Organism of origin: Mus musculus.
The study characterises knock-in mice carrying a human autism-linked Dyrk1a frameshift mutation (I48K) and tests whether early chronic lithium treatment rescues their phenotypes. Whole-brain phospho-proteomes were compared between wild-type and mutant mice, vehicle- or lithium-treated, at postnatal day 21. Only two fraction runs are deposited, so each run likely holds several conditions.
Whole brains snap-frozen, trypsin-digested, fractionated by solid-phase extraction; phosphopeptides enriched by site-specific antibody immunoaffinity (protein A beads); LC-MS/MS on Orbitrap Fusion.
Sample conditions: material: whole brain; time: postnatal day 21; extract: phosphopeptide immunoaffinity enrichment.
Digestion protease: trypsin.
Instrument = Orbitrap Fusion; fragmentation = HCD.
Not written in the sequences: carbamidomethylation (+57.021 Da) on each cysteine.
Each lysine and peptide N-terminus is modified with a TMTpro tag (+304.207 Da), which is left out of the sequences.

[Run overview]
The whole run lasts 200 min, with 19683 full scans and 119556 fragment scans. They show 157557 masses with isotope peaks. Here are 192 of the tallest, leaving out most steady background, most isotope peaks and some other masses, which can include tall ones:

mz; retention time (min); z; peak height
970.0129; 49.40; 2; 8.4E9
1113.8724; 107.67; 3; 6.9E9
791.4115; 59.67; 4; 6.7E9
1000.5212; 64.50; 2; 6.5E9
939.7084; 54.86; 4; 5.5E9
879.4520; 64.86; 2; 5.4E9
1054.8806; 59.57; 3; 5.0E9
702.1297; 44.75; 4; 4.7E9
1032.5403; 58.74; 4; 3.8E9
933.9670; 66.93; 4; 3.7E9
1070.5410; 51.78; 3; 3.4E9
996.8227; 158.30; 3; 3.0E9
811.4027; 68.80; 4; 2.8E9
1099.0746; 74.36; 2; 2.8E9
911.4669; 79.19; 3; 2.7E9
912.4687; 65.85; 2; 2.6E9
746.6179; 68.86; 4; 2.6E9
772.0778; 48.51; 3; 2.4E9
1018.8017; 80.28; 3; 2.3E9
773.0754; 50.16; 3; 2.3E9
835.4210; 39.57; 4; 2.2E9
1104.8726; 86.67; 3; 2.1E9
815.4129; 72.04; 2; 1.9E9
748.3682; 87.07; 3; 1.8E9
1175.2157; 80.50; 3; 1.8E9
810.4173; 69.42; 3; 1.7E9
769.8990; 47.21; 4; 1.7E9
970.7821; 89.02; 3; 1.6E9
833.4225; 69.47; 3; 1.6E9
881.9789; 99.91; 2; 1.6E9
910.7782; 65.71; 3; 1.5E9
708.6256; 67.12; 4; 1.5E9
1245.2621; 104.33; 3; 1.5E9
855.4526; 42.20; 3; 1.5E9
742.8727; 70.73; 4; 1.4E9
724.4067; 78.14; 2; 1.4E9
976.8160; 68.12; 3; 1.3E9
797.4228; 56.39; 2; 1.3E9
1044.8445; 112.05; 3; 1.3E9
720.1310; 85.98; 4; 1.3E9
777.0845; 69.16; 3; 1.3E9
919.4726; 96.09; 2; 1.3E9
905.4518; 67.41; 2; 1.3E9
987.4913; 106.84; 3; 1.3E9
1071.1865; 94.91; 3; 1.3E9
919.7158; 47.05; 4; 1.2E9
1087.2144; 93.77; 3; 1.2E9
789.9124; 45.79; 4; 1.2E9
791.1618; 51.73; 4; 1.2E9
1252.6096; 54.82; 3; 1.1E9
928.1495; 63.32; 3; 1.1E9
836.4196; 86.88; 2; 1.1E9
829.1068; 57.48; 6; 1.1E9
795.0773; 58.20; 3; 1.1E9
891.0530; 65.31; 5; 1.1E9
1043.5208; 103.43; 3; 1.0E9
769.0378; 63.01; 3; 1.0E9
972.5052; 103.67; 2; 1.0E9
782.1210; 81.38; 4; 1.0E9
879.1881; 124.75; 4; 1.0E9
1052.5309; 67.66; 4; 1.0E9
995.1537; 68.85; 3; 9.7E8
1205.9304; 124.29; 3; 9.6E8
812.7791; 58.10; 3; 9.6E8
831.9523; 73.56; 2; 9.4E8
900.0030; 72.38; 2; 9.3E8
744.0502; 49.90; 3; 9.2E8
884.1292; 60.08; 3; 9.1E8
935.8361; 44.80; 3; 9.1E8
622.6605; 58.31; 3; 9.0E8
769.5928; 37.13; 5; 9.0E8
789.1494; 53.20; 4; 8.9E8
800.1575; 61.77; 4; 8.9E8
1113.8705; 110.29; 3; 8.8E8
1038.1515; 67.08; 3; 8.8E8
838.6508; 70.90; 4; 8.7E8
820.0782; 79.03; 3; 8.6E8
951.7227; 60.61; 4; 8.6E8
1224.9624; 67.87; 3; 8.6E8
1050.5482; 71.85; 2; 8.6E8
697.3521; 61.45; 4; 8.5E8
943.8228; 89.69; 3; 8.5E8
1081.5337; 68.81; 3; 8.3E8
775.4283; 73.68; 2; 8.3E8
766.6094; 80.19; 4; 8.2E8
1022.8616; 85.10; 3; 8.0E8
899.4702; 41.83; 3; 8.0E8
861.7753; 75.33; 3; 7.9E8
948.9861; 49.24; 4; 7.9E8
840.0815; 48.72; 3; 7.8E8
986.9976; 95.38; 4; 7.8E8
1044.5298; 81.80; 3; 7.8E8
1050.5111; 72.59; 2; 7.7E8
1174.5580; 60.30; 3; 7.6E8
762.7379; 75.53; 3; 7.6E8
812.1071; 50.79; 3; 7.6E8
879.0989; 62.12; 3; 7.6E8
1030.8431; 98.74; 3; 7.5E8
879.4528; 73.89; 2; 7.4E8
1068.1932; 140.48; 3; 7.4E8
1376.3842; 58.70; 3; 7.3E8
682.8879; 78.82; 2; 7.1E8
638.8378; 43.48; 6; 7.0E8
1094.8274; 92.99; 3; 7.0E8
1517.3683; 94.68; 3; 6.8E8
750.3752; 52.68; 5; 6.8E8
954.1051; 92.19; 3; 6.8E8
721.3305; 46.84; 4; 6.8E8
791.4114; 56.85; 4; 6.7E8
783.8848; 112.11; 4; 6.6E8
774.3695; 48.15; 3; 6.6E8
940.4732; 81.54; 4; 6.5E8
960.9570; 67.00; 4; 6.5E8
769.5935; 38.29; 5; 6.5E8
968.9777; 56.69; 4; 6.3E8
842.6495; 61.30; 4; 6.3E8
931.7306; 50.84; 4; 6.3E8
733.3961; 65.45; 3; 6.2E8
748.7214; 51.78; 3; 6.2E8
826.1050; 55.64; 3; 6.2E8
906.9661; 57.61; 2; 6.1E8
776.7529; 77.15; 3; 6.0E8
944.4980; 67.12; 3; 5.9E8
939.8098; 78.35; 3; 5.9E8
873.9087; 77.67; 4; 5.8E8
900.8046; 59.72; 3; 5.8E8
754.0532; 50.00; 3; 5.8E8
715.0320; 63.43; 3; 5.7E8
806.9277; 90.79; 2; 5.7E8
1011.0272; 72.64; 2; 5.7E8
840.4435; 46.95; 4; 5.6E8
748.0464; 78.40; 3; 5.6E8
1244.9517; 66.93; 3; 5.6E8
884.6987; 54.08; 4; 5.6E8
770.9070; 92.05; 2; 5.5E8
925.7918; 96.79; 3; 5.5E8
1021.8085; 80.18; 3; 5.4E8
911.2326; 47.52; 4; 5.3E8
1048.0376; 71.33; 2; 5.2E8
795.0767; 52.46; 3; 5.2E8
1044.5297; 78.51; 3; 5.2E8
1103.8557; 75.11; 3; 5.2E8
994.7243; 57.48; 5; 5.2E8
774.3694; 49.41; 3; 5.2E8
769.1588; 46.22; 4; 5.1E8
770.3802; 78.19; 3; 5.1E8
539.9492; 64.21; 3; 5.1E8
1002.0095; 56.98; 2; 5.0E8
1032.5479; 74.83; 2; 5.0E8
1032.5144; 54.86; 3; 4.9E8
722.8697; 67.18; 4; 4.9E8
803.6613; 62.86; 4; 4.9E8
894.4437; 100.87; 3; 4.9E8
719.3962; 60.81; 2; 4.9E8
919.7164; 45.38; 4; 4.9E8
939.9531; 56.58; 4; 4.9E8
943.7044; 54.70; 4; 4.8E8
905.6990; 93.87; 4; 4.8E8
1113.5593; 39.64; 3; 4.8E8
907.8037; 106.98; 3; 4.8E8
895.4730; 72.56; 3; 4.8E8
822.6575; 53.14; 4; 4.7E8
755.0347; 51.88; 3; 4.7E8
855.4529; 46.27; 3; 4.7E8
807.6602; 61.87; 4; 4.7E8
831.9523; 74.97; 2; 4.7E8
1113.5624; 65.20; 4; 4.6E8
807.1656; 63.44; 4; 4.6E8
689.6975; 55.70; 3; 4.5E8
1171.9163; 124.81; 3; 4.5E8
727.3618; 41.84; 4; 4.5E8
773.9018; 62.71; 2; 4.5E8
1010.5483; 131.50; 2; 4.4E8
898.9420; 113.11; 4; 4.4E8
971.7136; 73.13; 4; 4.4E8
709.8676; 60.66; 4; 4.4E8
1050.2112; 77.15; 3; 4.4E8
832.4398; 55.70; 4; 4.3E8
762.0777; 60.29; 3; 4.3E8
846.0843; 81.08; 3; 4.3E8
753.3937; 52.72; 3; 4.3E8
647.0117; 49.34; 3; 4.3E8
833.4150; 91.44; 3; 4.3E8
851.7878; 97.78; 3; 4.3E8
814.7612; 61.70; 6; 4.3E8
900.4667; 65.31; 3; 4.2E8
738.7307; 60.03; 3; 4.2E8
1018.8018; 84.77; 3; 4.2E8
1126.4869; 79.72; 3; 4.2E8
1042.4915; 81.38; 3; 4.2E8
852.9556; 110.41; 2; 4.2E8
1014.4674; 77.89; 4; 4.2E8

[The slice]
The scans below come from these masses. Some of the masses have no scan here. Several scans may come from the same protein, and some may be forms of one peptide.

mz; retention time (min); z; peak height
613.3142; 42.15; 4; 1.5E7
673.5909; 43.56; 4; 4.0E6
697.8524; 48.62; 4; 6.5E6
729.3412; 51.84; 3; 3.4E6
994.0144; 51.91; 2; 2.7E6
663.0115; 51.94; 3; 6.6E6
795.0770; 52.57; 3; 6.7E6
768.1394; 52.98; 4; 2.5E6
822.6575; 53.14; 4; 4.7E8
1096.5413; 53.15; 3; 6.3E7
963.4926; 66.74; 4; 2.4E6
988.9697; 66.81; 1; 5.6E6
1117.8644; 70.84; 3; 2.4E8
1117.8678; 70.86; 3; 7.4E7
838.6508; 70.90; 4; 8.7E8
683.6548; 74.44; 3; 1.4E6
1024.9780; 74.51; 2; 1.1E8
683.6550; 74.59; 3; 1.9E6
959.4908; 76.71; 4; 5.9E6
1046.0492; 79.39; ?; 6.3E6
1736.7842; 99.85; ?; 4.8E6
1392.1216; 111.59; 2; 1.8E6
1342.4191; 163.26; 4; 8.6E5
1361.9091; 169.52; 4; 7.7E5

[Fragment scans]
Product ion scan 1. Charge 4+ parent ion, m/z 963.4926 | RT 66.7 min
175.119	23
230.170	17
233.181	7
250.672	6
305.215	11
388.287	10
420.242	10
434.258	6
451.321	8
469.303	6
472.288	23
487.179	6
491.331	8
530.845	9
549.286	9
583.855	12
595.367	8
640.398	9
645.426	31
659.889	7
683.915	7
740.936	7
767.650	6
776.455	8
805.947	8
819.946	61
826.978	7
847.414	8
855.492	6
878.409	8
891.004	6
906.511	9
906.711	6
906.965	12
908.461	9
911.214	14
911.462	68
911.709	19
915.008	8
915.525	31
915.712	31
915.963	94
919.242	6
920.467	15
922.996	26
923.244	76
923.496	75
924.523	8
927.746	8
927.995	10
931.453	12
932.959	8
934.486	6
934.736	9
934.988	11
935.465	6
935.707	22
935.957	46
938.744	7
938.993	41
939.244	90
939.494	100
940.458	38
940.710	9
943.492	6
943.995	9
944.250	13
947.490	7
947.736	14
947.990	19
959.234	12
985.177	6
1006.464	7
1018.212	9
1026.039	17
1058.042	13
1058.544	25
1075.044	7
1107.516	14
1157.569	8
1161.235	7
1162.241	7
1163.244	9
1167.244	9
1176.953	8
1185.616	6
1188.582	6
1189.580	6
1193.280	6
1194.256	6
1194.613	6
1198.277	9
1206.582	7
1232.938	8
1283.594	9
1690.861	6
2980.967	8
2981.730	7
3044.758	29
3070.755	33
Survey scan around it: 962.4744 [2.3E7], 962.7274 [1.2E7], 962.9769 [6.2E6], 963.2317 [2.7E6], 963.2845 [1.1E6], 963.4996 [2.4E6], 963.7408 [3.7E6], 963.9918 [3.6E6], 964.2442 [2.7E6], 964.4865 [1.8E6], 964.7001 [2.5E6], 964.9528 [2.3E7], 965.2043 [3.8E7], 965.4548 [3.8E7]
Peptide: EDAEEQTVKPGPEEAM(ox)S(ph)EEGKVPLSR
Confidence in the match: 90%
Other candidates: -
Peak identities: 939.49 (precursor-H3PO4++++ 2nd isotope), 939.24 (precursor-H3PO4++++ isotope), 819.95 (b9++), 938.99 (precursor-H3PO4++++), 1058.54 (y17-H3PO4++ isotope), 175.12 (y1+), 472.29 (y4+), 947.99 (precursor-CH4SO++++ 2nd isotope), 947.74 (precursor-CH4SO++++ isotope), 1107.52 (b7+), 1058.04 (y17-H3PO4++), 959.23 (precursor-NH3++++), 305.22 (intact tag), 530.85 (y7++), 549.29 (b2+), 878.41 (b5+), 595.37 (y8++), 1206.58 (b8+), 947.49 (precursor-CH4SO++++), 1006.46 (b6+), 659.89 (y9++), 1189.58 (b8-H2O+ isotope), 1188.58 (b8-H2O+), 434.26 (b1+)

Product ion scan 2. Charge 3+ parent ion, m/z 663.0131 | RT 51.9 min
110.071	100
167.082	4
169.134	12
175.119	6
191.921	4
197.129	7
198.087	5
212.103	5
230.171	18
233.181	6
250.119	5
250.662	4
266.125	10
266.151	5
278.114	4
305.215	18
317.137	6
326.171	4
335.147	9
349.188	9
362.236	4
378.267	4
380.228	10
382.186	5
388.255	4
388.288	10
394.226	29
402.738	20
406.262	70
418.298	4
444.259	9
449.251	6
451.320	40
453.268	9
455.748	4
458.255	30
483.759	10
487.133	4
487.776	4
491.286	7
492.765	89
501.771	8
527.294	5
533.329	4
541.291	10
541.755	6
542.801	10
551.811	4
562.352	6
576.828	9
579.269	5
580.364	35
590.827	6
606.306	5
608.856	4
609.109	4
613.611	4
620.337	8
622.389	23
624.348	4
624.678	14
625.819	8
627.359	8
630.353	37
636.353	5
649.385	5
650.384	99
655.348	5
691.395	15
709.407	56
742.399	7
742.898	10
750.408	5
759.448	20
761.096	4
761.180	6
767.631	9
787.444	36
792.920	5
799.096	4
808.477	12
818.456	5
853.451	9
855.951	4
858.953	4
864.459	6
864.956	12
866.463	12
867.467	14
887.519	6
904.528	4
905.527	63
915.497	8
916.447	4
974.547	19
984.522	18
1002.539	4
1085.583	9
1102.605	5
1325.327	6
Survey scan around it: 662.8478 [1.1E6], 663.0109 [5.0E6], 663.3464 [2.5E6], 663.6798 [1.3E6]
Peptide: TPFHQS(ph)PVEEK
Confidence in the match: 99%
Other candidates: -
Peak identities: 110.07 (imm. H), 650.38 (b3+), 492.77 (b6-H3PO4++), 406.26 (b1+), 905.53 (y5+), 709.41 (y3+), 451.32 (y1+), 630.35 (precursor-H3PO4+++), 787.44 (b4+), 580.36 (y2+), 458.26 (b5++), 394.23 (b4++), 622.39 (a3+), 759.45 (a4+), 974.55 (y6-H3PO4+), 305.22 (intact tag), 984.52 (b6-H3PO4+), 691.40 (y3-H2O+), 169.13 (internal PV-CO), 808.48 (y4+), 742.90 (y10-H3PO4++ isotope), 266.13 (internal HQ), 541.29 (b7-H3PO4++), 453.27 (y5++), 444.26 (y5-H2O++), 915.50 (b5+), 620.34 (y8-H3PO4++), 197.13 (internal PV), 742.40 (y10-H3PO4++), 887.52 (y5-H2O+), 541.76 (b6++), 562.35 (y2-H2O+), 590.83 (b8-H3PO4++), 449.25 (b5-H2O++), 655.35 (b9-H3PO4++), 1102.61 (y7-H3PO4+), 382.19 (internal PFH), 378.27 (a1+), 487.78 (y6-H3PO4++), 326.17 (internal PVE), 551.81 (y7-H3PO4++)

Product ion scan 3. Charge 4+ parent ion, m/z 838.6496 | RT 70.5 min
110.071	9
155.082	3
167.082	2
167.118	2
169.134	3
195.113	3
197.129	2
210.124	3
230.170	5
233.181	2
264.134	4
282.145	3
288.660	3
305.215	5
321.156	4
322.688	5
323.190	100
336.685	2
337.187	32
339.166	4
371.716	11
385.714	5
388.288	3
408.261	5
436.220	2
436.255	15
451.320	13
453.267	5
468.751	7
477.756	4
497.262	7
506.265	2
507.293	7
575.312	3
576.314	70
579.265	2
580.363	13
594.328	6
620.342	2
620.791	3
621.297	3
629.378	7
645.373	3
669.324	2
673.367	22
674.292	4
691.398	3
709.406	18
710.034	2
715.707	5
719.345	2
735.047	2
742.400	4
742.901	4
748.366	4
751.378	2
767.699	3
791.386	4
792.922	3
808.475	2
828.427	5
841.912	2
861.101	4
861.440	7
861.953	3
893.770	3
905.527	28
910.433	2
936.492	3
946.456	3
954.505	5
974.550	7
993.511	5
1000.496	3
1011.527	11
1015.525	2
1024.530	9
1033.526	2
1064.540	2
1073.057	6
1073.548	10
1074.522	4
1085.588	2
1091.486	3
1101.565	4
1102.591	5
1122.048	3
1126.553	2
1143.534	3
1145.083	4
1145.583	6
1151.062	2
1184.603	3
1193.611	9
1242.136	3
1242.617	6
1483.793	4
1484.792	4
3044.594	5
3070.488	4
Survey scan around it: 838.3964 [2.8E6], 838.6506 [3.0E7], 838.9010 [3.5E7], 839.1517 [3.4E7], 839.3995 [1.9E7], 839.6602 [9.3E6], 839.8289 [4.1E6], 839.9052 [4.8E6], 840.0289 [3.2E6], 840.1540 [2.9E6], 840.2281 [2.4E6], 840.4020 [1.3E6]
Against scan 2, the neutral mass is about 1364.55 Da heavier. Shared peaks include that scan's y1+, y2+, y3+, y4+, y5+ and y5++.
Peptide: MAS(ph)PPPSGPPSAAHTPFHQS(ph)PVEEK
Confidence in the match: 99%
Other candidates: -
Peak identities: 576.31 (b3-H3PO4+), 905.53 (y5+), 673.37 (b4-H3PO4+), 709.41 (y3+), 436.26 (b1+), 580.36 (y2+), 451.32 (y1+), 1011.53 (b8-H3PO4+), 1024.53 (y16-H3PO4++), 1193.61 (y20-H3PO4++), 110.07 (imm. H), 974.55 (y6-H3PO4+), 507.29 (b2+), 1073.06 (y17-H3PO4++), 1145.58 (y19-H3PO4++ isotope), 305.22 (intact tag), 954.51 (b7-H3PO4+), 453.27 (y5++), 408.26 (a1+), 742.90 (y10-H3PO4++ isotope), 791.39 (y10++), 1484.79 (y10-H3PO4+ isotope), 742.40 (y10-H3PO4++), 1483.79 (y10-H3PO4+), 674.29 (b3+), 264.13 (internal PPS-H2O), 748.37 (y17+++), 1101.57 (y18-H3PO4++), 1145.08 (y19-H3PO4++), 339.17 (internal PPSG), 282.15 (internal PPS), 169.13 (internal PV-CO), 691.40 (y3-H2O+), 792.92 (y11-H3PO4++), 195.11 (internal PP), 1091.49 (b8-H2O+), 1242.14 (y21-H3PO4++), 155.08 (internal GP), 1122.05 (y17++), 167.12 (internal PP-CO), 669.32 (y8++), 808.48 (y4+), 620.34 (y8-H3PO4++), 197.13 (internal PV), 841.91 (y11++), 436.22 (internal PPPSG), 910.43 (y12++)

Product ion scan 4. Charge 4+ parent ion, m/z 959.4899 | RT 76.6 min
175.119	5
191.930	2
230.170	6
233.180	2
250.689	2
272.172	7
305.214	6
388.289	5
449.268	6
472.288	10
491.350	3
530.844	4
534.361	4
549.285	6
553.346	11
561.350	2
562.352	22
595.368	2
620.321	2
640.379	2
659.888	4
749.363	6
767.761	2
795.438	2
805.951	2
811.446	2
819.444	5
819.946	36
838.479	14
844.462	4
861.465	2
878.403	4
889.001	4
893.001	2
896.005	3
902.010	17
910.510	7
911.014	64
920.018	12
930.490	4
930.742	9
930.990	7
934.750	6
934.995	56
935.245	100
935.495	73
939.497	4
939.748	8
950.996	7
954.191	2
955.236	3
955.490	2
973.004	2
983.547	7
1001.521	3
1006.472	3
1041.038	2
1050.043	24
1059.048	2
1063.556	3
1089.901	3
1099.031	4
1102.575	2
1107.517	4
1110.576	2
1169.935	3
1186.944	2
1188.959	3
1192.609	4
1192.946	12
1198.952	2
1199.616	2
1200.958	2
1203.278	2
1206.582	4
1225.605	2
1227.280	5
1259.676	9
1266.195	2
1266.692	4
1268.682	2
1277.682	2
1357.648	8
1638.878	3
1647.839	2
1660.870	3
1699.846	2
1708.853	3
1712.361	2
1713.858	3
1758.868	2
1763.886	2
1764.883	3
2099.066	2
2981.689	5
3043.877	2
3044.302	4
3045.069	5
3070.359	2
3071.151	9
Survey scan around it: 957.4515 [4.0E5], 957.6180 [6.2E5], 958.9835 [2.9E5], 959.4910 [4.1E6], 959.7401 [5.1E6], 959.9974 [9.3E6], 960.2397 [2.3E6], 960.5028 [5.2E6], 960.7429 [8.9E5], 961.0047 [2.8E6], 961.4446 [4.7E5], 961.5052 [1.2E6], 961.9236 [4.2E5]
Against scan 1, the neutral mass is about 16.01 Da lighter. The peaks in common include that scan's b7+, b8+, b9++, y1+, y4+, y7++, y8++ and y9++.
Peptide: EDAEEQTVKPGPEEAMS(ph)EEGKVPLSR
Confidence in the match: 99%
Other candidates: -
Peak identities: 935.25 (precursor-H3PO4++++ isotope), 935.50 (precursor-H3PO4++++ 2nd isotope), 935.00 (precursor-H3PO4++++), 819.95 (b9++), 1050.04 (y17-H3PO4++), 553.35 (y5-H2O+), 472.29 (y4+), 549.29 (b2+), 305.21 (intact tag), 749.36 (b4+), 175.12 (y1+), 1206.58 (b8+), 1107.52 (b7+), 1266.69 (y18-H3PO4++ isotope), 659.89 (y9++), 1099.03 (y17++), 530.84 (y7++), 878.40 (b5+), 955.24 (precursor-NH3++++), 1638.88 (b9+), 1006.47 (b6+), 1001.52 (b13-NH3++), 795.44 (y12-H3PO4++), 955.49 (precursor-NH3++++ isotope), 1266.20 (y18-H3PO4++), 973.00 (y15-H3PO4++), 595.37 (y8++), 2099.07 (y17-H3PO4+), 620.32 (b3+)

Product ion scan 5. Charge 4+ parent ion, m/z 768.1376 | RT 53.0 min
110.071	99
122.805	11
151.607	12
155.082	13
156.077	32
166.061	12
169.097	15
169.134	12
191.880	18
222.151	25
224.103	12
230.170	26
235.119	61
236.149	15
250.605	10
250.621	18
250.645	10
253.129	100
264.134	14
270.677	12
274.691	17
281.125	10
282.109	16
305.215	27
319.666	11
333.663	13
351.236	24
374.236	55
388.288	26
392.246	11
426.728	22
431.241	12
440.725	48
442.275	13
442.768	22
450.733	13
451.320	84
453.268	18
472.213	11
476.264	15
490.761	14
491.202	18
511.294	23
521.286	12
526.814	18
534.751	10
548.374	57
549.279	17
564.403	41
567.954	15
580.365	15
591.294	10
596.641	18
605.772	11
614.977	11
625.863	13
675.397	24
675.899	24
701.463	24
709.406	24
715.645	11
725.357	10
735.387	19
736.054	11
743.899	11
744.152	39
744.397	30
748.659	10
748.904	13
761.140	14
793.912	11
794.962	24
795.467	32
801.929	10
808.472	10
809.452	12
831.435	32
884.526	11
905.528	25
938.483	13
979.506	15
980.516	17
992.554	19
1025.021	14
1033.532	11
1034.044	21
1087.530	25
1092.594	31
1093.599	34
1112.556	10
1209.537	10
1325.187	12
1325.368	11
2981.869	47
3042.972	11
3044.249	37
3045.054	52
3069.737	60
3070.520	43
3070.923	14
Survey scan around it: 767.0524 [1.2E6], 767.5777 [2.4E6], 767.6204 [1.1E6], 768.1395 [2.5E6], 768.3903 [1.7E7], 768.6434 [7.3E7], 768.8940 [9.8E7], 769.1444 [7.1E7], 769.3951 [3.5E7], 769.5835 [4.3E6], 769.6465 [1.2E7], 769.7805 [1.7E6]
Against scan 3, the neutral mass is about 282.05 Da lighter. Shared peaks include scan 3's y1+, y2+, y3+, y4+, y5+ and y5++.
Peptide: S(ph)PPPSGPPSAAHTPFHQSPVEEK
Confidence in the match: 85%
Other candidates: anything else, probability 15%
Peak identities: 110.07 (imm. H), 451.32 (y1+), 305.22 (intact tag), 905.53 (y5+), 709.41 (y3+), 992.55 (y6+), 453.27 (y5++), 580.37 (y2+), 1025.02 (y16-NH3++), 809.45 (b6-H3PO4+), 472.21 (b1+), 1033.53 (y16++), 808.47 (y4+), 801.93 (y11++)

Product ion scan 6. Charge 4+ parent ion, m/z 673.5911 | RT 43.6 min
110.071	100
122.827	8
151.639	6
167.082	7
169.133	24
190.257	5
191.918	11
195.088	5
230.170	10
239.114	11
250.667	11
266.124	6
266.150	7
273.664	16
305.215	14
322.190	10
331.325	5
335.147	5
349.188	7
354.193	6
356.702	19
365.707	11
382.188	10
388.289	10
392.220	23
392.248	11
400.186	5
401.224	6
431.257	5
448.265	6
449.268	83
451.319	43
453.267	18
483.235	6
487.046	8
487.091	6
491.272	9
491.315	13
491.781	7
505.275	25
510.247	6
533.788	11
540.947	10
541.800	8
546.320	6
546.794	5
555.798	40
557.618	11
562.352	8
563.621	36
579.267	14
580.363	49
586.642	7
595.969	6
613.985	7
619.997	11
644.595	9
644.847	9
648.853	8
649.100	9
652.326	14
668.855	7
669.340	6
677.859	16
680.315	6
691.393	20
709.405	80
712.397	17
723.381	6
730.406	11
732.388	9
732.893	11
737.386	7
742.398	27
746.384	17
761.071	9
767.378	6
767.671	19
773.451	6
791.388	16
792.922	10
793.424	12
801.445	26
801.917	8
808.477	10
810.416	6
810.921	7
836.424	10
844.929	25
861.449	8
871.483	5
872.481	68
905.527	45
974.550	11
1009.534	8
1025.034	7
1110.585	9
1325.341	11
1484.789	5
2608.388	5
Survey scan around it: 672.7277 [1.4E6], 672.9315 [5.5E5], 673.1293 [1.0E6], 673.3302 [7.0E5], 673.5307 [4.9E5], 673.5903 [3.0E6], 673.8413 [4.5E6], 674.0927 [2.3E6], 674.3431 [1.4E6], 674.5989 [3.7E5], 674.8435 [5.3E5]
Compared with scan 5, this peptide measures about 378.19 Da lighter. The peaks in common include scan 5's y1+, y2+, y3+, y4+, y5+ and y5++.
Peptide: SGPPSAAHTPFHQS(ph)PVEEK
Confidence in the match: 99%
Other candidates: -
Peak identities: 110.07 (imm. H), 449.27 (b2+), 709.41 (y3+), 872.48 (b7+), 580.36 (y2+), 905.53 (y5+), 451.32 (y1+), 555.80 (b9++), 742.40 (y10-H3PO4++), 801.45 (b6+), 505.28 (b8++), 844.93 (b14-H3PO4++), 691.39 (y3-H2O+), 453.27 (y5++), 746.38 (b12++), 712.40 (b5-H2O+), 677.86 (b11++), 791.39 (y10++), 305.22 (intact tag), 793.42 (y11-H3PO4++ isotope), 730.41 (b5+), 392.25 (b1+), 974.55 (y6-H3PO4+), 239.11 (internal HT), 808.48 (y4+), 792.92 (y11-H3PO4++), 382.19 (internal PFH), 1110.59 (b9+), 649.10 (precursor-H3PO4++++), 562.35 (y2-H2O+), 861.45 (y12-H3PO4++), 1009.53 (b8+), 737.39 (b12-H2O++), 810.92 (b13++ isotope), 668.86 (b11-H2O++), 669.34 (precursor-NH3++++), 810.42 (b13++), 483.24 (internal HTPF), 546.32 (b3+), 767.38 (y18+++), 773.45 (a6+), 266.12 (internal HQ), 510.25 (internal PFHQ), 431.26 (b2-H2O+), 546.79 (b9-H2O++)

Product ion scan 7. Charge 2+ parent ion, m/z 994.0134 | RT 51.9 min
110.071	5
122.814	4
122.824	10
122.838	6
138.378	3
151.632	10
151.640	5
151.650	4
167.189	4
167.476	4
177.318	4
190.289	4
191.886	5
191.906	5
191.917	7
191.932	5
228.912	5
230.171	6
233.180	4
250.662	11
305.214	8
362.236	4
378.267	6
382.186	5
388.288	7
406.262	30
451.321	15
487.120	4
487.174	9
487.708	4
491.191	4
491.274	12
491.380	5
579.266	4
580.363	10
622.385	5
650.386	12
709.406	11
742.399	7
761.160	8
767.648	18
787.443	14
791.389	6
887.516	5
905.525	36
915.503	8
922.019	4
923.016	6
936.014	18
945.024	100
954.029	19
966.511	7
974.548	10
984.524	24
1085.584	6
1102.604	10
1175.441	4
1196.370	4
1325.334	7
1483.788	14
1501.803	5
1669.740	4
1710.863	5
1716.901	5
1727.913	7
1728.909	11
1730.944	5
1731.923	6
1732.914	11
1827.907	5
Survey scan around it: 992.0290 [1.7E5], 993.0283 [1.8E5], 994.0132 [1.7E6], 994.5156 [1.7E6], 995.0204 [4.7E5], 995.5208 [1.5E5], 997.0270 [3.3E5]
Same neutral mass as scan 2, in a different charge state and at about the same time. Shared peaks include scan 2's b1+, b3+, b4+, b5+, y1+, y2+, y3+ and y5+.
Peptide: TPFHQS(ph)PVEEK
Confidence in the match: 99%
Other candidates: -
Peak identities: 945.02 (precursor-H3PO4++), 905.53 (y5+), 406.26 (b1+), 984.52 (b6-H3PO4+), 451.32 (y1+), 787.44 (b4+), 1483.79 (y10-H3PO4+), 650.39 (b3+), 709.41 (y3+), 580.36 (y2+), 1102.60 (y7-H3PO4+), 974.55 (y6-H3PO4+), 305.21 (intact tag), 915.50 (b5+), 742.40 (y10-H3PO4++), 791.39 (y10++), 378.27 (a1+), 887.52 (y5-H2O+), 382.19 (internal PFH), 110.07 (imm. H), 622.39 (a3+)

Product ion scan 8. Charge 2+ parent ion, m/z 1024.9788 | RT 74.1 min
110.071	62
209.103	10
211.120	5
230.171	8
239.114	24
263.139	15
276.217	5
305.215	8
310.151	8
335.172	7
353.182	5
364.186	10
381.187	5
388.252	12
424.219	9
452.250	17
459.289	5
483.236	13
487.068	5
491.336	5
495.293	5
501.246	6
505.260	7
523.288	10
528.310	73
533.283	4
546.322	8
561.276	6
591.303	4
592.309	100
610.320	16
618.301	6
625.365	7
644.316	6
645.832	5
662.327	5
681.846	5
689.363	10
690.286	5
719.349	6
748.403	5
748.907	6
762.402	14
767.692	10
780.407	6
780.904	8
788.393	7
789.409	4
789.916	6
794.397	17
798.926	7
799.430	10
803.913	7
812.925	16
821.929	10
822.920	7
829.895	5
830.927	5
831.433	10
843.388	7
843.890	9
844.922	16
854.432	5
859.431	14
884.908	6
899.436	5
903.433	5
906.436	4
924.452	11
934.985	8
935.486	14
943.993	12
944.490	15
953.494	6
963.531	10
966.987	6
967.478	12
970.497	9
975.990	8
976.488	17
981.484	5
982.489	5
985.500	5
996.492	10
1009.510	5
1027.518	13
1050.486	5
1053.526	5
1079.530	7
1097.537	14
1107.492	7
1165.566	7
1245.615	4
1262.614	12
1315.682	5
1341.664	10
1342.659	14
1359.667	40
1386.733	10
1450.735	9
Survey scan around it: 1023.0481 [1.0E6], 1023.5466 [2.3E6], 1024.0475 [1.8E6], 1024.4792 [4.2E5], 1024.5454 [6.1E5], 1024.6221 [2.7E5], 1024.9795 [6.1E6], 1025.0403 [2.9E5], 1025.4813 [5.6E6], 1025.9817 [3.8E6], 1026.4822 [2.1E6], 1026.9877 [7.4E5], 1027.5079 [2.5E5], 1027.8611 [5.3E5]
Peptide: M(ox)AS(ph)PPPSGPPSAAHTPF
Confidence in the match: 99%
Other candidates: -
Peak identities: 592.31 (b3-H3PO4+), 110.07 (imm. H), 1359.67 (y14+), 239.11 (internal HT), 452.25 (b1+), 794.40 (b14-H3PO4++), 976.49 (precursor-H3PO4++ isotope), 844.92 (b15-H3PO4++), 263.14 (y2+), 1342.66 (y14-H2O+ isotope), 1027.52 (b8-H3PO4+), 483.24 (y4-H2O+), 1262.61 (y13+), 924.45 (y9+), 209.10 (internal AH), 689.36 (b4-H3PO4+), 1341.66 (y14-H2O+), 364.19 (y3+), 523.29 (b2+), 1450.74 (b13-H3PO4+), 843.89 (b14++ isotope), 970.50 (b7-H3PO4+), 424.22 (internal PPSAA), 310.15 (internal AHT), 975.99 (precursor-H3PO4++), 305.22 (intact tag), 1165.57 (y12+), 1107.49 (b8-H2O+), 843.39 (b14++), 561.28 (internal PPSAAH), 501.25 (y4+), 884.91 (b15-H2O++), 690.29 (b3+), 381.19 (internal AAHT), 211.12 (internal HT-CO), 982.49 (y10+ isotope), 459.29 (b2-CH4SO+), 495.29 (a2+), 353.18 (internal PPSA), 981.48 (y10+)

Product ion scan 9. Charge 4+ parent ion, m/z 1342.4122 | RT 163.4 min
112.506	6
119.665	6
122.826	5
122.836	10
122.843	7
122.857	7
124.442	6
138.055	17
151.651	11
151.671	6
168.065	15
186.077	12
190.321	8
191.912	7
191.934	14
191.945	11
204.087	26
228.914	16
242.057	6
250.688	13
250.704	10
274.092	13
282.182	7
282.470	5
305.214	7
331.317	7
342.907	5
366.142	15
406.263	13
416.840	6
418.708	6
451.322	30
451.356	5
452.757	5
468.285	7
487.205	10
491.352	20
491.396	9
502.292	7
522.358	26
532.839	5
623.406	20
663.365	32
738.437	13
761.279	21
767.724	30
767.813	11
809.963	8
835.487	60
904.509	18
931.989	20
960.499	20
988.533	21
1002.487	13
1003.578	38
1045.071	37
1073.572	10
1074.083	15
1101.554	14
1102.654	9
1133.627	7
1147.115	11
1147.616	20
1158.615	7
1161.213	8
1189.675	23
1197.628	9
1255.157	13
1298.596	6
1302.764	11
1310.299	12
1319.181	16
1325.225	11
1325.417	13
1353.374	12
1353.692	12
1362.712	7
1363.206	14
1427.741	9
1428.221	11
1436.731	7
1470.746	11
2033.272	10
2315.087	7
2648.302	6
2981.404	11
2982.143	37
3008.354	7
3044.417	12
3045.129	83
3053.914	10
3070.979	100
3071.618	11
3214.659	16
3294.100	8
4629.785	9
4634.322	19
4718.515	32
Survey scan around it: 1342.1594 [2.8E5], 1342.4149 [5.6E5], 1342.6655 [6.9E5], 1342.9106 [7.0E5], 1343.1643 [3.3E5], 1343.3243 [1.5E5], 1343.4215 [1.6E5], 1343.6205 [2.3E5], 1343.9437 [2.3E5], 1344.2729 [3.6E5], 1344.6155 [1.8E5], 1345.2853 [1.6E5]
Peptide: TQEPAEPQ(deam)KDELLGFT(ph)DQSFSPEDAESLSVLSVVS(ph)PDTAK isolated at M+1
Confidence in the match: 90%
Other candidates: -
Peak identities: 835.49 (y5+), 1003.58 (y7-H3PO4+), 1045.07 (b13++), 663.37 (b3+), 451.32 (y1+), 522.36 (y2+), 1189.68 (y9-H3PO4+), 988.53 (b12++), 623.41 (y3+), 931.99 (b11++), 960.50 (b6+), 1147.62 (b15++ isotope), 904.51 (y6-H3PO4+), 366.14 (internal VVS(ph)), 1101.55 (y7+), 1002.49 (y6+), 406.26 (b1+), 738.44 (y4+), 1353.69 (b19-H3PO4++), 1147.12 (b15++), 1302.76 (y10-H3PO4+), 1470.75 (b21-H3PO4++), 1102.65 (y8-H3PO4+), 305.21 (intact tag), 502.29 (y7-H3PO4++), 452.76 (y6-H3PO4++)

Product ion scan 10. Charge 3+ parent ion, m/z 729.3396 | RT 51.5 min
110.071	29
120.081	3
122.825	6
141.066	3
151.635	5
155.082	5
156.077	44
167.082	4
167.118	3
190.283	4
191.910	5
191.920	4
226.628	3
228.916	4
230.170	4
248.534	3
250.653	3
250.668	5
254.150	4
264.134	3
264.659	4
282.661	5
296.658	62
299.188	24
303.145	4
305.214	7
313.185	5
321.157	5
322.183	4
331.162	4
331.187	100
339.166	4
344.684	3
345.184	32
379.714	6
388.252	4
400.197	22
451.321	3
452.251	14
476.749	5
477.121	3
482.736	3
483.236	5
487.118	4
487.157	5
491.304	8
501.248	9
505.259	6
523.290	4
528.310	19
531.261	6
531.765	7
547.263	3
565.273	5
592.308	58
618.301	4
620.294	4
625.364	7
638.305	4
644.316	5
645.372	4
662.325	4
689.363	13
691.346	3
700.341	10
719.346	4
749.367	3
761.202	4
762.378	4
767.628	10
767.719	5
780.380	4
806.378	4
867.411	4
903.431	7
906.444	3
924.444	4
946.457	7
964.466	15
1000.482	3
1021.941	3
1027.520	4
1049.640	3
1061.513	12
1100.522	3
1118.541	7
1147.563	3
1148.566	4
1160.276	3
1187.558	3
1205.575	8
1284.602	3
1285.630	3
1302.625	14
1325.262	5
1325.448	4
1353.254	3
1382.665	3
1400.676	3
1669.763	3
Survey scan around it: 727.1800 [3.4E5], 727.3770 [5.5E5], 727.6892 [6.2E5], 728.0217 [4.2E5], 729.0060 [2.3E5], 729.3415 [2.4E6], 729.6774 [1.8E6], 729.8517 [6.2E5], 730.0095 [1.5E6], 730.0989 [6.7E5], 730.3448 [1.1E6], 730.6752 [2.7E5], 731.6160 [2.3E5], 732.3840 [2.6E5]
Compared with scan 8, this peptide measures about 137.05 Da heavier. The peaks in common include that scan's b1+ and b2+. Moved by the same mass: scan 8's y2+ to 400.20 (y3+ here), y3+ to 501.25 (y4+ here), y4+ to 638.31 (y5+ here), y9+ to 1061.51 (y10+ here), y10+ to 1118.54 (y11+ here).
Peptide: M(ox)AS(ph)PPPSGPPSAAHTPFH
Confidence in the match: 99%
Other candidates: -
Peak identities: 592.31 (b3-H3PO4+), 156.08 (y1+), 110.07 (imm. H), 400.20 (y3+), 964.47 (y9+), 452.25 (b1+), 1302.63 (y13+), 689.36 (b4-H3PO4+), 1061.51 (y10+), 700.34 (y14++), 501.25 (y4+), 1205.58 (y12+), 305.21 (intact tag), 1118.54 (y11+), 531.77 (y10++ isotope), 946.46 (y9-H2O+), 531.26 (y10++), 565.27 (internal PSAAHT), 483.24 (y4-H2O+), 620.29 (y5-H2O+), 303.15 (y2+), 867.41 (y8+), 523.29 (b2+), 339.17 (internal PPSG), 638.31 (y5+), 780.38 (y7+), 1027.52 (b8-H3PO4+), 120.08 (imm. F), 1187.56 (y12-H2O+), 1284.60 (y13-H2O+), 1100.52 (y11-H2O+), 482.74 (y9++)

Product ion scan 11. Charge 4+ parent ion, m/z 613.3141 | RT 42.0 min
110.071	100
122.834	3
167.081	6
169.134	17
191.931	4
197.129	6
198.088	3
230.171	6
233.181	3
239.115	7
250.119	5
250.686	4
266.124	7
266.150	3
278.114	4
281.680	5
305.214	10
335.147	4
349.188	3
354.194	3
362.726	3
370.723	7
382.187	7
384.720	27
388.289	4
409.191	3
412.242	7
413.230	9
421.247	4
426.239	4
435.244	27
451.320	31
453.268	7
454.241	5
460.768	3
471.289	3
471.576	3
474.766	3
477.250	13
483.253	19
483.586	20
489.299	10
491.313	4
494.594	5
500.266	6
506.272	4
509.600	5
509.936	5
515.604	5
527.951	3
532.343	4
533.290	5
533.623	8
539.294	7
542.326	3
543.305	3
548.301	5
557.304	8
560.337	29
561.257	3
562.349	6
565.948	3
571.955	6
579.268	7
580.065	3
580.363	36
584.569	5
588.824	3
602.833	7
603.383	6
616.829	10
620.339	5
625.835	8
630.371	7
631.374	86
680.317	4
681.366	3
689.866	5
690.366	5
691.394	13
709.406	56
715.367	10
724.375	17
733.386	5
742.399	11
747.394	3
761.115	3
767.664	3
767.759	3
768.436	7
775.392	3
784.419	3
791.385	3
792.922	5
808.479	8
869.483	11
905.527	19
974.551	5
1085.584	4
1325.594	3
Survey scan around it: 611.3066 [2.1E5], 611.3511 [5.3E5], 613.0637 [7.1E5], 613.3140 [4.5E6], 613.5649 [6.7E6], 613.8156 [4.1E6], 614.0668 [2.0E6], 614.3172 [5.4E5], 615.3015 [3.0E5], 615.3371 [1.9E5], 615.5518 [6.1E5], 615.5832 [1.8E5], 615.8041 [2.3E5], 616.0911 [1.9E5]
Compared with scan 6, the neutral mass is about 241.11 Da lighter. Recurring here: scan 6's y1+, y2+, y3+, y4+, y5+, y5++ and y10++. Shifted by that mass, divided by the ion's charge: that scan's b5+ to 489.30 (b2+ here), b6+ to 560.34 (b3+ here), b7+ to 631.37 (b4+ here), b8+ to 768.44 (b5+ here), b8++ to 384.72 (b5++ here).
Peptide: PSAAHTPFHQS(ph)PVEEK
Confidence in the match: 99%
Other candidates: -
Peak identities: 110.07 (imm. H), 631.37 (b4+), 709.41 (y3+), 580.36 (y2+), 451.32 (y1+), 560.34 (b3+), 384.72 (b5++), 435.24 (b6++), 905.53 (y5+), 724.38 (b11-H3PO4++), 169.13 (internal PV-CO), 691.39 (y3-H2O+), 742.40 (y10-H3PO4++), 869.48 (b6+), 305.21 (intact tag), 489.30 (b2+), 616.83 (b9-H2O++), 625.84 (b9++), 557.30 (b8++), 808.48 (y4+), 382.19 (internal PFH), 768.44 (b5+), 266.12 (internal HQ), 453.27 (y5++), 239.12 (internal HT), 197.13 (internal PV), 562.35 (y2-H2O+), 603.38 (a4+), 690.37 (b10++ isotope), 548.30 (b8-H2O++), 620.34 (y8-H3PO4++), 792.92 (y11-H3PO4++), 281.68 (y2-H2O++), 974.55 (y6-H3PO4+), 689.87 (b10++), 532.34 (a3+), 426.24 (b6-H2O++), 791.39 (y10++), 588.82 (precursor-H3PO4++++), 542.33 (b3-H2O+), 474.77 (b7-H2O++), 471.29 (b2-H2O+)

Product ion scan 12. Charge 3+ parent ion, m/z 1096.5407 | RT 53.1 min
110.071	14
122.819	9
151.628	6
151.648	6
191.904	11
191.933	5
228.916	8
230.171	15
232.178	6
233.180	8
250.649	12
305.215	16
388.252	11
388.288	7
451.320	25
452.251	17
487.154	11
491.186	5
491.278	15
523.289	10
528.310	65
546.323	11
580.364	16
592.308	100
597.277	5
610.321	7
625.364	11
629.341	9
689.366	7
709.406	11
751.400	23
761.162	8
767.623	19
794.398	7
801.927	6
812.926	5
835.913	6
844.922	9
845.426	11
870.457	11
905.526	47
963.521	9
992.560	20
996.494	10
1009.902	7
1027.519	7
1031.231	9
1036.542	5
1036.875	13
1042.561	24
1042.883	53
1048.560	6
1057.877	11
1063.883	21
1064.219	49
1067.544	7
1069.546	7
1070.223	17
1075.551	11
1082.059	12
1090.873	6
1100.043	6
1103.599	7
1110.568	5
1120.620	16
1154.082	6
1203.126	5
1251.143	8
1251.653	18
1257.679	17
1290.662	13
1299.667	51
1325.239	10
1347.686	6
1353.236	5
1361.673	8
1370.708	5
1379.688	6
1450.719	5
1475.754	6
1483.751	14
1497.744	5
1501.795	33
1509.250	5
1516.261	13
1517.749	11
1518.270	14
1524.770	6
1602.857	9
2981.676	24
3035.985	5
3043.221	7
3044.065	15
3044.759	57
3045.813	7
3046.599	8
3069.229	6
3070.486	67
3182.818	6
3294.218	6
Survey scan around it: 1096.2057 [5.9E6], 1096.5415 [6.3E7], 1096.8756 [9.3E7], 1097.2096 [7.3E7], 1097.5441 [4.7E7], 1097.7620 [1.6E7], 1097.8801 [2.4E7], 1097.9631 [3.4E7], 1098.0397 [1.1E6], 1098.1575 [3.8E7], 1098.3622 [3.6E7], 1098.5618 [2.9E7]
Against scan 3, this peptide measures about 63.97 Da lighter. Shared peaks include that scan's y1+, y2+, y3+ and y5+.
Peptide: M(ox)AS(ph)PPPSGPPSAAHTPFHQSPVEEK
Confidence in the match: 98%
Other candidates: -
Peak identities: 592.31 (b3-H3PO4+), 1299.67 (y22++), 1064.22 (precursor-H3PO4+++ isotope), 905.53 (y5+), 1501.80 (y10+), 451.32 (y1+), 751.40 (y10++), 1063.88 (precursor-H3PO4+++), 992.56 (y6+), 1251.65 (y21++ isotope), 452.25 (b1+), 1257.68 (y8+), 305.22 (intact tag), 580.36 (y2+), 1120.62 (y7+), 110.07 (imm. H), 1290.66 (y22-H2O++), 1082.06 (y17++), 709.41 (y3+), 870.46 (y12++), 845.43 (b15-H3PO4++ isotope), 523.29 (b2+), 1602.86 (y11+), 629.34 (y8++), 844.92 (b15-H3PO4++), 1251.14 (y21++), 689.37 (b4-H3PO4+), 1027.52 (b8-H3PO4+), 1103.60 (y7-NH3+), 794.40 (b14-H3PO4++), 1090.87 (precursor-NH3+++), 1154.08 (y19++), 801.93 (y11++), 1379.69 (b12-H3PO4+), 1110.57 (y18++), 597.28 (internal PFHQS), 1450.72 (b13-H3PO4+)

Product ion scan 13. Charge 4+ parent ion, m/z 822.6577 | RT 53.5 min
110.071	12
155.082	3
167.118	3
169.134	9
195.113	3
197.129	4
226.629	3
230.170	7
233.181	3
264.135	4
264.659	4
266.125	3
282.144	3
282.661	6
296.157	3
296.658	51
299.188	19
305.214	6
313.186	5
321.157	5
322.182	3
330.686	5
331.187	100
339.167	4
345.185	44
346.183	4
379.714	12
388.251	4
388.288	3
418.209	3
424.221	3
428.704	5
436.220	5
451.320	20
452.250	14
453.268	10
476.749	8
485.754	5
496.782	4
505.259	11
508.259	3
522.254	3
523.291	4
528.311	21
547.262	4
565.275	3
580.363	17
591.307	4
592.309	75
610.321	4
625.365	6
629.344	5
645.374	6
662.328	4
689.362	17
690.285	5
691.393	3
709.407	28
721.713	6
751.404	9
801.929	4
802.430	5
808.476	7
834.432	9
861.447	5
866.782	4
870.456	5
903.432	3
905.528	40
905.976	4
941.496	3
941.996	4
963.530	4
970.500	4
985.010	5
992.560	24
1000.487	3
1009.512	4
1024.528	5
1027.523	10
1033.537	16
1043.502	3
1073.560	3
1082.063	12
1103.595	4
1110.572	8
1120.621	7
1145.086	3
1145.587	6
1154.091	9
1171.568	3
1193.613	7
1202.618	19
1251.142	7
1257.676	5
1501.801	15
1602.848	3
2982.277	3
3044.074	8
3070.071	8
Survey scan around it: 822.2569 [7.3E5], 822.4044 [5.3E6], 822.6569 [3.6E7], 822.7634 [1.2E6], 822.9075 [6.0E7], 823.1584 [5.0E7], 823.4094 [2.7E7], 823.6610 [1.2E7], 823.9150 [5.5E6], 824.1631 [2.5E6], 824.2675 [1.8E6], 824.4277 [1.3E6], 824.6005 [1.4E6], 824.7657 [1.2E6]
Same neutral mass as scan 12, in a different charge state and at about the same time. The peaks in common include that scan's y10++, y11+, y11++, y12++, y17++, y18++, y19++ and y21++.
Peptide: M(ox)AS(ph)PPPSGPPSAAHTPFHQSPVEEK
Confidence in the match: 99%
Other candidates: -
Peak identities: 592.31 (b3-H3PO4+), 905.53 (y5+), 709.41 (y3+), 992.56 (y6+), 451.32 (y1+), 1202.62 (y20++), 689.36 (y16+++), 580.36 (y2+), 1033.54 (y16++), 1501.80 (y10+), 452.25 (b1+), 110.07 (imm. H), 1082.06 (y17++), 1027.52 (b8-H3PO4+), 453.27 (y5++), 834.43 (y21+++), 751.40 (y10++), 1154.09 (y19++), 169.13 (internal PV-CO), 1110.57 (y18++), 1193.61 (y20-H2O++), 1120.62 (y7+), 808.48 (y4+), 1251.14 (y21++), 305.21 (intact tag), 721.71 (y17+++), 1145.59 (y19-NH3++), 802.43 (y11++ isotope), 861.45 (y12-H2O++), 870.46 (y12++), 629.34 (y8++), 1257.68 (y8+), 1024.53 (y16-H2O++), 436.22 (internal PPPSG), 690.29 (b3+), 985.01 (y15++), 339.17 (internal PPSG), 905.98 (y13++), 866.78 (y22+++), 942.00 (y14++ isotope), 496.78 (y6++), 970.50 (b7-H3PO4+), 264.14 (internal PPS-H2O), 801.93 (y11++), 523.29 (b2+), 1103.60 (y7-NH3+), 197.13 (internal PV), 155.08 (internal GP), 195.11 (internal PP), 282.14 (internal PPS), 941.50 (y14++), 1073.56 (y17-NH3++), 1602.85 (y11+), 903.43 (b23+++), 691.39 (y3-H2O+), 266.13 (internal HQ), 424.22 (internal PPSAA), 167.12 (internal PP-CO), 565.28 (internal PSAAHT), 1145.09 (y19-H2O++)

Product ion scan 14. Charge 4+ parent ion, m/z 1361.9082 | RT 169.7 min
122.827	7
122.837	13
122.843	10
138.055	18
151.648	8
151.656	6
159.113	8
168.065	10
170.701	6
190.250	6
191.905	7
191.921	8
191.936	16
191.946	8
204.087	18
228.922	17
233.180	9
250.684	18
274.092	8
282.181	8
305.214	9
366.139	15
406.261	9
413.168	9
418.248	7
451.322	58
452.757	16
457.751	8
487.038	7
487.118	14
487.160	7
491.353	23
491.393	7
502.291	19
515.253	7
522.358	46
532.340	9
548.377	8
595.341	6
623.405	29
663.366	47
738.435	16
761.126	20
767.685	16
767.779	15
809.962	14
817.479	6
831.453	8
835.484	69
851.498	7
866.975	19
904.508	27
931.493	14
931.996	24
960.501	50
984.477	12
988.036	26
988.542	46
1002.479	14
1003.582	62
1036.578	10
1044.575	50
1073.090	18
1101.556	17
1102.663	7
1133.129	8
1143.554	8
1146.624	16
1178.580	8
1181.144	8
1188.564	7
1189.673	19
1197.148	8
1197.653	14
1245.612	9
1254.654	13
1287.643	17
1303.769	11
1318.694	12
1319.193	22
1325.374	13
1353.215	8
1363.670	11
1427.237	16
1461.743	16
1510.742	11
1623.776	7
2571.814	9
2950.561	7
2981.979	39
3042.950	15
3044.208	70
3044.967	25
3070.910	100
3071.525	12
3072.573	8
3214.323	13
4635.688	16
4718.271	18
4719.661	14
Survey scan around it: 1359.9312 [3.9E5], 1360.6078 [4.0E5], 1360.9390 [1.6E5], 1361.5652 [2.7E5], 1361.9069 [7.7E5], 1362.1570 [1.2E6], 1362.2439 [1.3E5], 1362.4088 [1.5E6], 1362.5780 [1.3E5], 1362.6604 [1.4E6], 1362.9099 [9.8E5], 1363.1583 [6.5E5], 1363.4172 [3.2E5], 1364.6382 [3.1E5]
Peptide: TQEPAEPQKDELLGFTDQS(ph)FS(ph)PEDAESLSVLSVVS(ph)PDTAK
Confidence in the match: 25%
Other candidates: TQEPAEPQKDELLGFTDQSFS(ph)PEDAESLS(ph)VLSVVS(ph)PDTAK, probability 25%; TQEPAEPQKDELLGFTDQSFS(ph)PEDAES(ph)LSVLSVVS(ph)PDTAK, probability 20%; TQEPAEPQKDELLGFTDQS(ph)FSPEDAESLS(ph)VLSVVS(ph)PDTAK, probability 10%; anything else, probability 20%
These differ only in where the modification sits.
Peak identities, taking the likeliest candidate: 835.48 (y5+), 1003.58 (y7-H3PO4+), 451.32 (y1+), 960.50 (b6+), 1044.58 (b13++), 663.37 (b3+), 522.36 (y2+), 988.54 (b12++ isotope), 623.41 (y3+), 904.51 (y6-H3PO4+), 988.04 (b12++), 932.00 (b11++ isotope), 1319.19 (b18++ isotope), 866.98 (b10++), 1189.67 (y9-H3PO4+), 502.29 (y7-H3PO4++), 1073.09 (b14++), 1287.64 (y9+), 1101.56 (y7+), 1146.62 (b15++), 452.76 (y6-H3PO4++), 738.44 (y4+), 931.49 (b11++), 1002.48 (y6+), 1197.65 (b16++ isotope), 1254.65 (b17++), 1318.69 (b18++), 984.48 (y6-H2O+), 406.26 (b1+), 305.21 (intact tag), 413.17 (internal PEDA), 1353.22 (b19-H3PO4++), 831.45 (b5+), 1197.15 (b16++), 418.25 (y5++), 595.34 (y9-H3PO4++), 817.48 (y5-H2O+)

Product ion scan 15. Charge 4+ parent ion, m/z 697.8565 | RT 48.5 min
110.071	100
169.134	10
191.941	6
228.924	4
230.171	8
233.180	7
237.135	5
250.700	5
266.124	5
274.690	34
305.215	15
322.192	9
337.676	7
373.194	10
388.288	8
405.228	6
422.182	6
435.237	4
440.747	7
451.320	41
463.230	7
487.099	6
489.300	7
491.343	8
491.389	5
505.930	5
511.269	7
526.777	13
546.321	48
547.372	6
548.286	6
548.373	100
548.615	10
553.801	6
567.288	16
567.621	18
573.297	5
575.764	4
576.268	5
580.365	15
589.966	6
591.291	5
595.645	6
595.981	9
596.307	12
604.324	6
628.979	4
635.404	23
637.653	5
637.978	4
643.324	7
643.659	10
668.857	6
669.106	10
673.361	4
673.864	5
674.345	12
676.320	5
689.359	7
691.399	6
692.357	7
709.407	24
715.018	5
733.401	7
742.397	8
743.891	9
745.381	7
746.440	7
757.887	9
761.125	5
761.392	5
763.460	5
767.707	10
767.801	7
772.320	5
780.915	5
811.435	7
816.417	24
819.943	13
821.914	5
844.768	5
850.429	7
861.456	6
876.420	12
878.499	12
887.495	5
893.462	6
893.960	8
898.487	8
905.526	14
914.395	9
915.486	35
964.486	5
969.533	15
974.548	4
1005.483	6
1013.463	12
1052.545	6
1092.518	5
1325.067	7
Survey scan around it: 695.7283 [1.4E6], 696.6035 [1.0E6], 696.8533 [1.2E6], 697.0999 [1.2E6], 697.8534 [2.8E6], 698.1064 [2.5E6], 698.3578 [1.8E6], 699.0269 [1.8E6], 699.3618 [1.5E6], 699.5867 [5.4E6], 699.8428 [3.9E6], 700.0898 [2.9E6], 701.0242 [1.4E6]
Relative to scan 6, this peptide measures about 97.06 Da heavier. Shared peaks include scan 6's y1+, y2+, y3+ and y5+. Shifted by that mass, divided by the ion's charge: that scan's b1+ to 489.30 (b2+ here), b2+ to 546.32 (b3+ here), b6+ to 898.49 (b7+ here), b7+ to 969.53 (b8+ here), b8++ to 553.80 (b9++ here).
Peptide: PSGPPSAAHTPFHQS(ph)PVEEK
Confidence in the match: 98%
Other candidates: -
Peak identities: 110.07 (imm. H), 546.32 (b3+), 451.32 (y1+), 709.41 (y3+), 969.53 (b8+), 305.22 (intact tag), 580.37 (y2+), 905.53 (y5+), 893.96 (b15-H3PO4++ isotope), 898.49 (b7+), 742.40 (y10-H3PO4++), 489.30 (b2+), 850.43 (b14-NH3++), 553.80 (b9++), 604.32 (b10++), 691.40 (y3-H2O+), 893.46 (b15-H3PO4++), 861.46 (y12-H3PO4++), 673.36 (precursor-H3PO4++++), 974.55 (y6-H3PO4+)

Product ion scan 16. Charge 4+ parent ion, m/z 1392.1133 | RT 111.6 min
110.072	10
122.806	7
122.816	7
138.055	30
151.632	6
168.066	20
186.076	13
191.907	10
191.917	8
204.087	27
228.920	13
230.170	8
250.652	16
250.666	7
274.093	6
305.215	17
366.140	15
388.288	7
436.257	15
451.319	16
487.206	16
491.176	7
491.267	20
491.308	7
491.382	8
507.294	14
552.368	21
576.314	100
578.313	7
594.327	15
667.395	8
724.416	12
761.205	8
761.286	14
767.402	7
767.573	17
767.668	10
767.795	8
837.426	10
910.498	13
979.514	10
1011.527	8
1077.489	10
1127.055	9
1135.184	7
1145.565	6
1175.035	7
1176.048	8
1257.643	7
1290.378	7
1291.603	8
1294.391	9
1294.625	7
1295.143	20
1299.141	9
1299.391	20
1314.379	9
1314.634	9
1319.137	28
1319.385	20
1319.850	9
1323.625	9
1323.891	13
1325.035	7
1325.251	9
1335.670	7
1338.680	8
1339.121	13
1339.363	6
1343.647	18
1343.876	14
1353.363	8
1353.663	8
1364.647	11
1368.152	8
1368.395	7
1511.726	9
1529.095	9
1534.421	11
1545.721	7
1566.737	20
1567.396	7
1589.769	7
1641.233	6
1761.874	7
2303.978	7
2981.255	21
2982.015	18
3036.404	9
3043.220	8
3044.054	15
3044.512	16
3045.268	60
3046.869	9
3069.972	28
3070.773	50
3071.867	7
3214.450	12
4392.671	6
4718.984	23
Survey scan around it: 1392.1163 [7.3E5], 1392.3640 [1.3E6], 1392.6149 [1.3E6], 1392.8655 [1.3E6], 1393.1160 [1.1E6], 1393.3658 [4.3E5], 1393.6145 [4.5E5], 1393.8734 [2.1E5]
Peptide: MASPPPS(ph)GPPSAAHT(ph)PFHQS(ph)PVEEKSEPQDFQEDS(ph)WGDTK
Confidence in the match: 10%
Other candidates: MASPPPS(ph)GPPSAAHTPFHQS(ph)PVEEKS(ph)EPQDFQEDS(ph)WGDTK, probability 10%; MASPPPS(ph)GPPSAAHT(ph)PFHQSPVEEKS(ph)EPQDFQEDS(ph)WGDTK, probability 10%; MASPPPSGPPSAAHT(ph)PFHQS(ph)PVEEKS(ph)EPQDFQEDS(ph)WGDTK, probability 10%; anything else, probability 60%
These differ only in where the modification sits.
Peak identities, taking the likeliest candidate: 576.31 (b3-H2O+), 552.37 (y2+), 2981.26 (b24+), 305.22 (intact tag), 451.32 (y1+), 436.26 (b1+), 594.33 (b3+), 507.29 (b2+), 910.50 (y5+), 724.42 (y4+), 979.51 (y6-H3PO4+), 1077.49 (y6+), 110.07 (imm. H), 667.40 (y3+), 1011.53 (b8-H3PO4+)

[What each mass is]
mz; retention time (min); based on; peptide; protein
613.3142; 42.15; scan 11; PSAAHTPFHQS(ph)PVEEK; Map1a
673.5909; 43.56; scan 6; SGPPSAAHTPFHQS(ph)PVEEK; Map1a
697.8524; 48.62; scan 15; PSGPPSAAHTPFHQS(ph)PVEEK; Map1a
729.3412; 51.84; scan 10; M(ox)AS(ph)PPPSGPPSAAHTPFH; Map1a
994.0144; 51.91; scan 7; TPFHQS(ph)PVEEK; Map1a
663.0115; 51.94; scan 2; TPFHQS(ph)PVEEK; Map1a
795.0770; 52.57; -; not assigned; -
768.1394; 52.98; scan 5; S(ph)PPPSGPPSAAHTPFHQSPVEEK; Map1a
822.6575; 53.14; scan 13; M(ox)AS(ph)PPPSGPPSAAHTPFHQSPVEEK; Map1a
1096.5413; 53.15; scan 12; M(ox)AS(ph)PPPSGPPSAAHTPFHQSPVEEK; Map1a
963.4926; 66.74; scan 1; EDAEEQTVKPGPEEAM(ox)S(ph)EEGKVPLSR; Map1a
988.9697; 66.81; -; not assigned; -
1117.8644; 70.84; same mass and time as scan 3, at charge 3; MAS(ph)PPPSGPPSAAHTPFHQS(ph)PVEEK; Map1a
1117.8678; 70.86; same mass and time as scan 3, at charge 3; MAS(ph)PPPSGPPSAAHTPFHQS(ph)PVEEK; Map1a
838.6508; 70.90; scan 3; MAS(ph)PPPSGPPSAAHTPFHQS(ph)PVEEK; Map1a
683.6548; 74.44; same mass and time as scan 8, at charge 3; M(ox)AS(ph)PPPSGPPSAAHTPF; Map1a
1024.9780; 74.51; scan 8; M(ox)AS(ph)PPPSGPPSAAHTPF; Map1a
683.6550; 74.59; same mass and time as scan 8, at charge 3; M(ox)AS(ph)PPPSGPPSAAHTPF; Map1a
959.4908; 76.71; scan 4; EDAEEQTVKPGPEEAMS(ph)EEGKVPLSR; Map1a
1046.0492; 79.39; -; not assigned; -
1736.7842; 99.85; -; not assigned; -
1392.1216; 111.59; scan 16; MASPPPS(ph)GPPSAAHT(ph)PFHQS(ph)PVEEKSEPQDFQEDS(ph)WGDTK (only a guess); Map1a, if the peptide is right
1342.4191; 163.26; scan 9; TQEPAEPQ(deam)KDELLGFT(ph)DQSFSPEDAESLSVLSVVS(ph)PDTAK isolated at M+1; Map1a
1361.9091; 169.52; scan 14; TQEPAEPQKDELLGFTDQS(ph)FS(ph)PEDAESLSVLSVVS(ph)PDTAK (only a guess); Map1a, if the peptide is right

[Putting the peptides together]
- Scans 1, 2, 3, 4, 5, 6, 7, 8, 9, 10, 11, 12, 13 and 15: 10 peptides of Microtubule-associated protein 1A (Map1a, Q9QYR6). These scans cover residues 989-1013, 1036-1061 and 1113-1152 of its 2776 residues. Scans 14 and 16 may belong here too.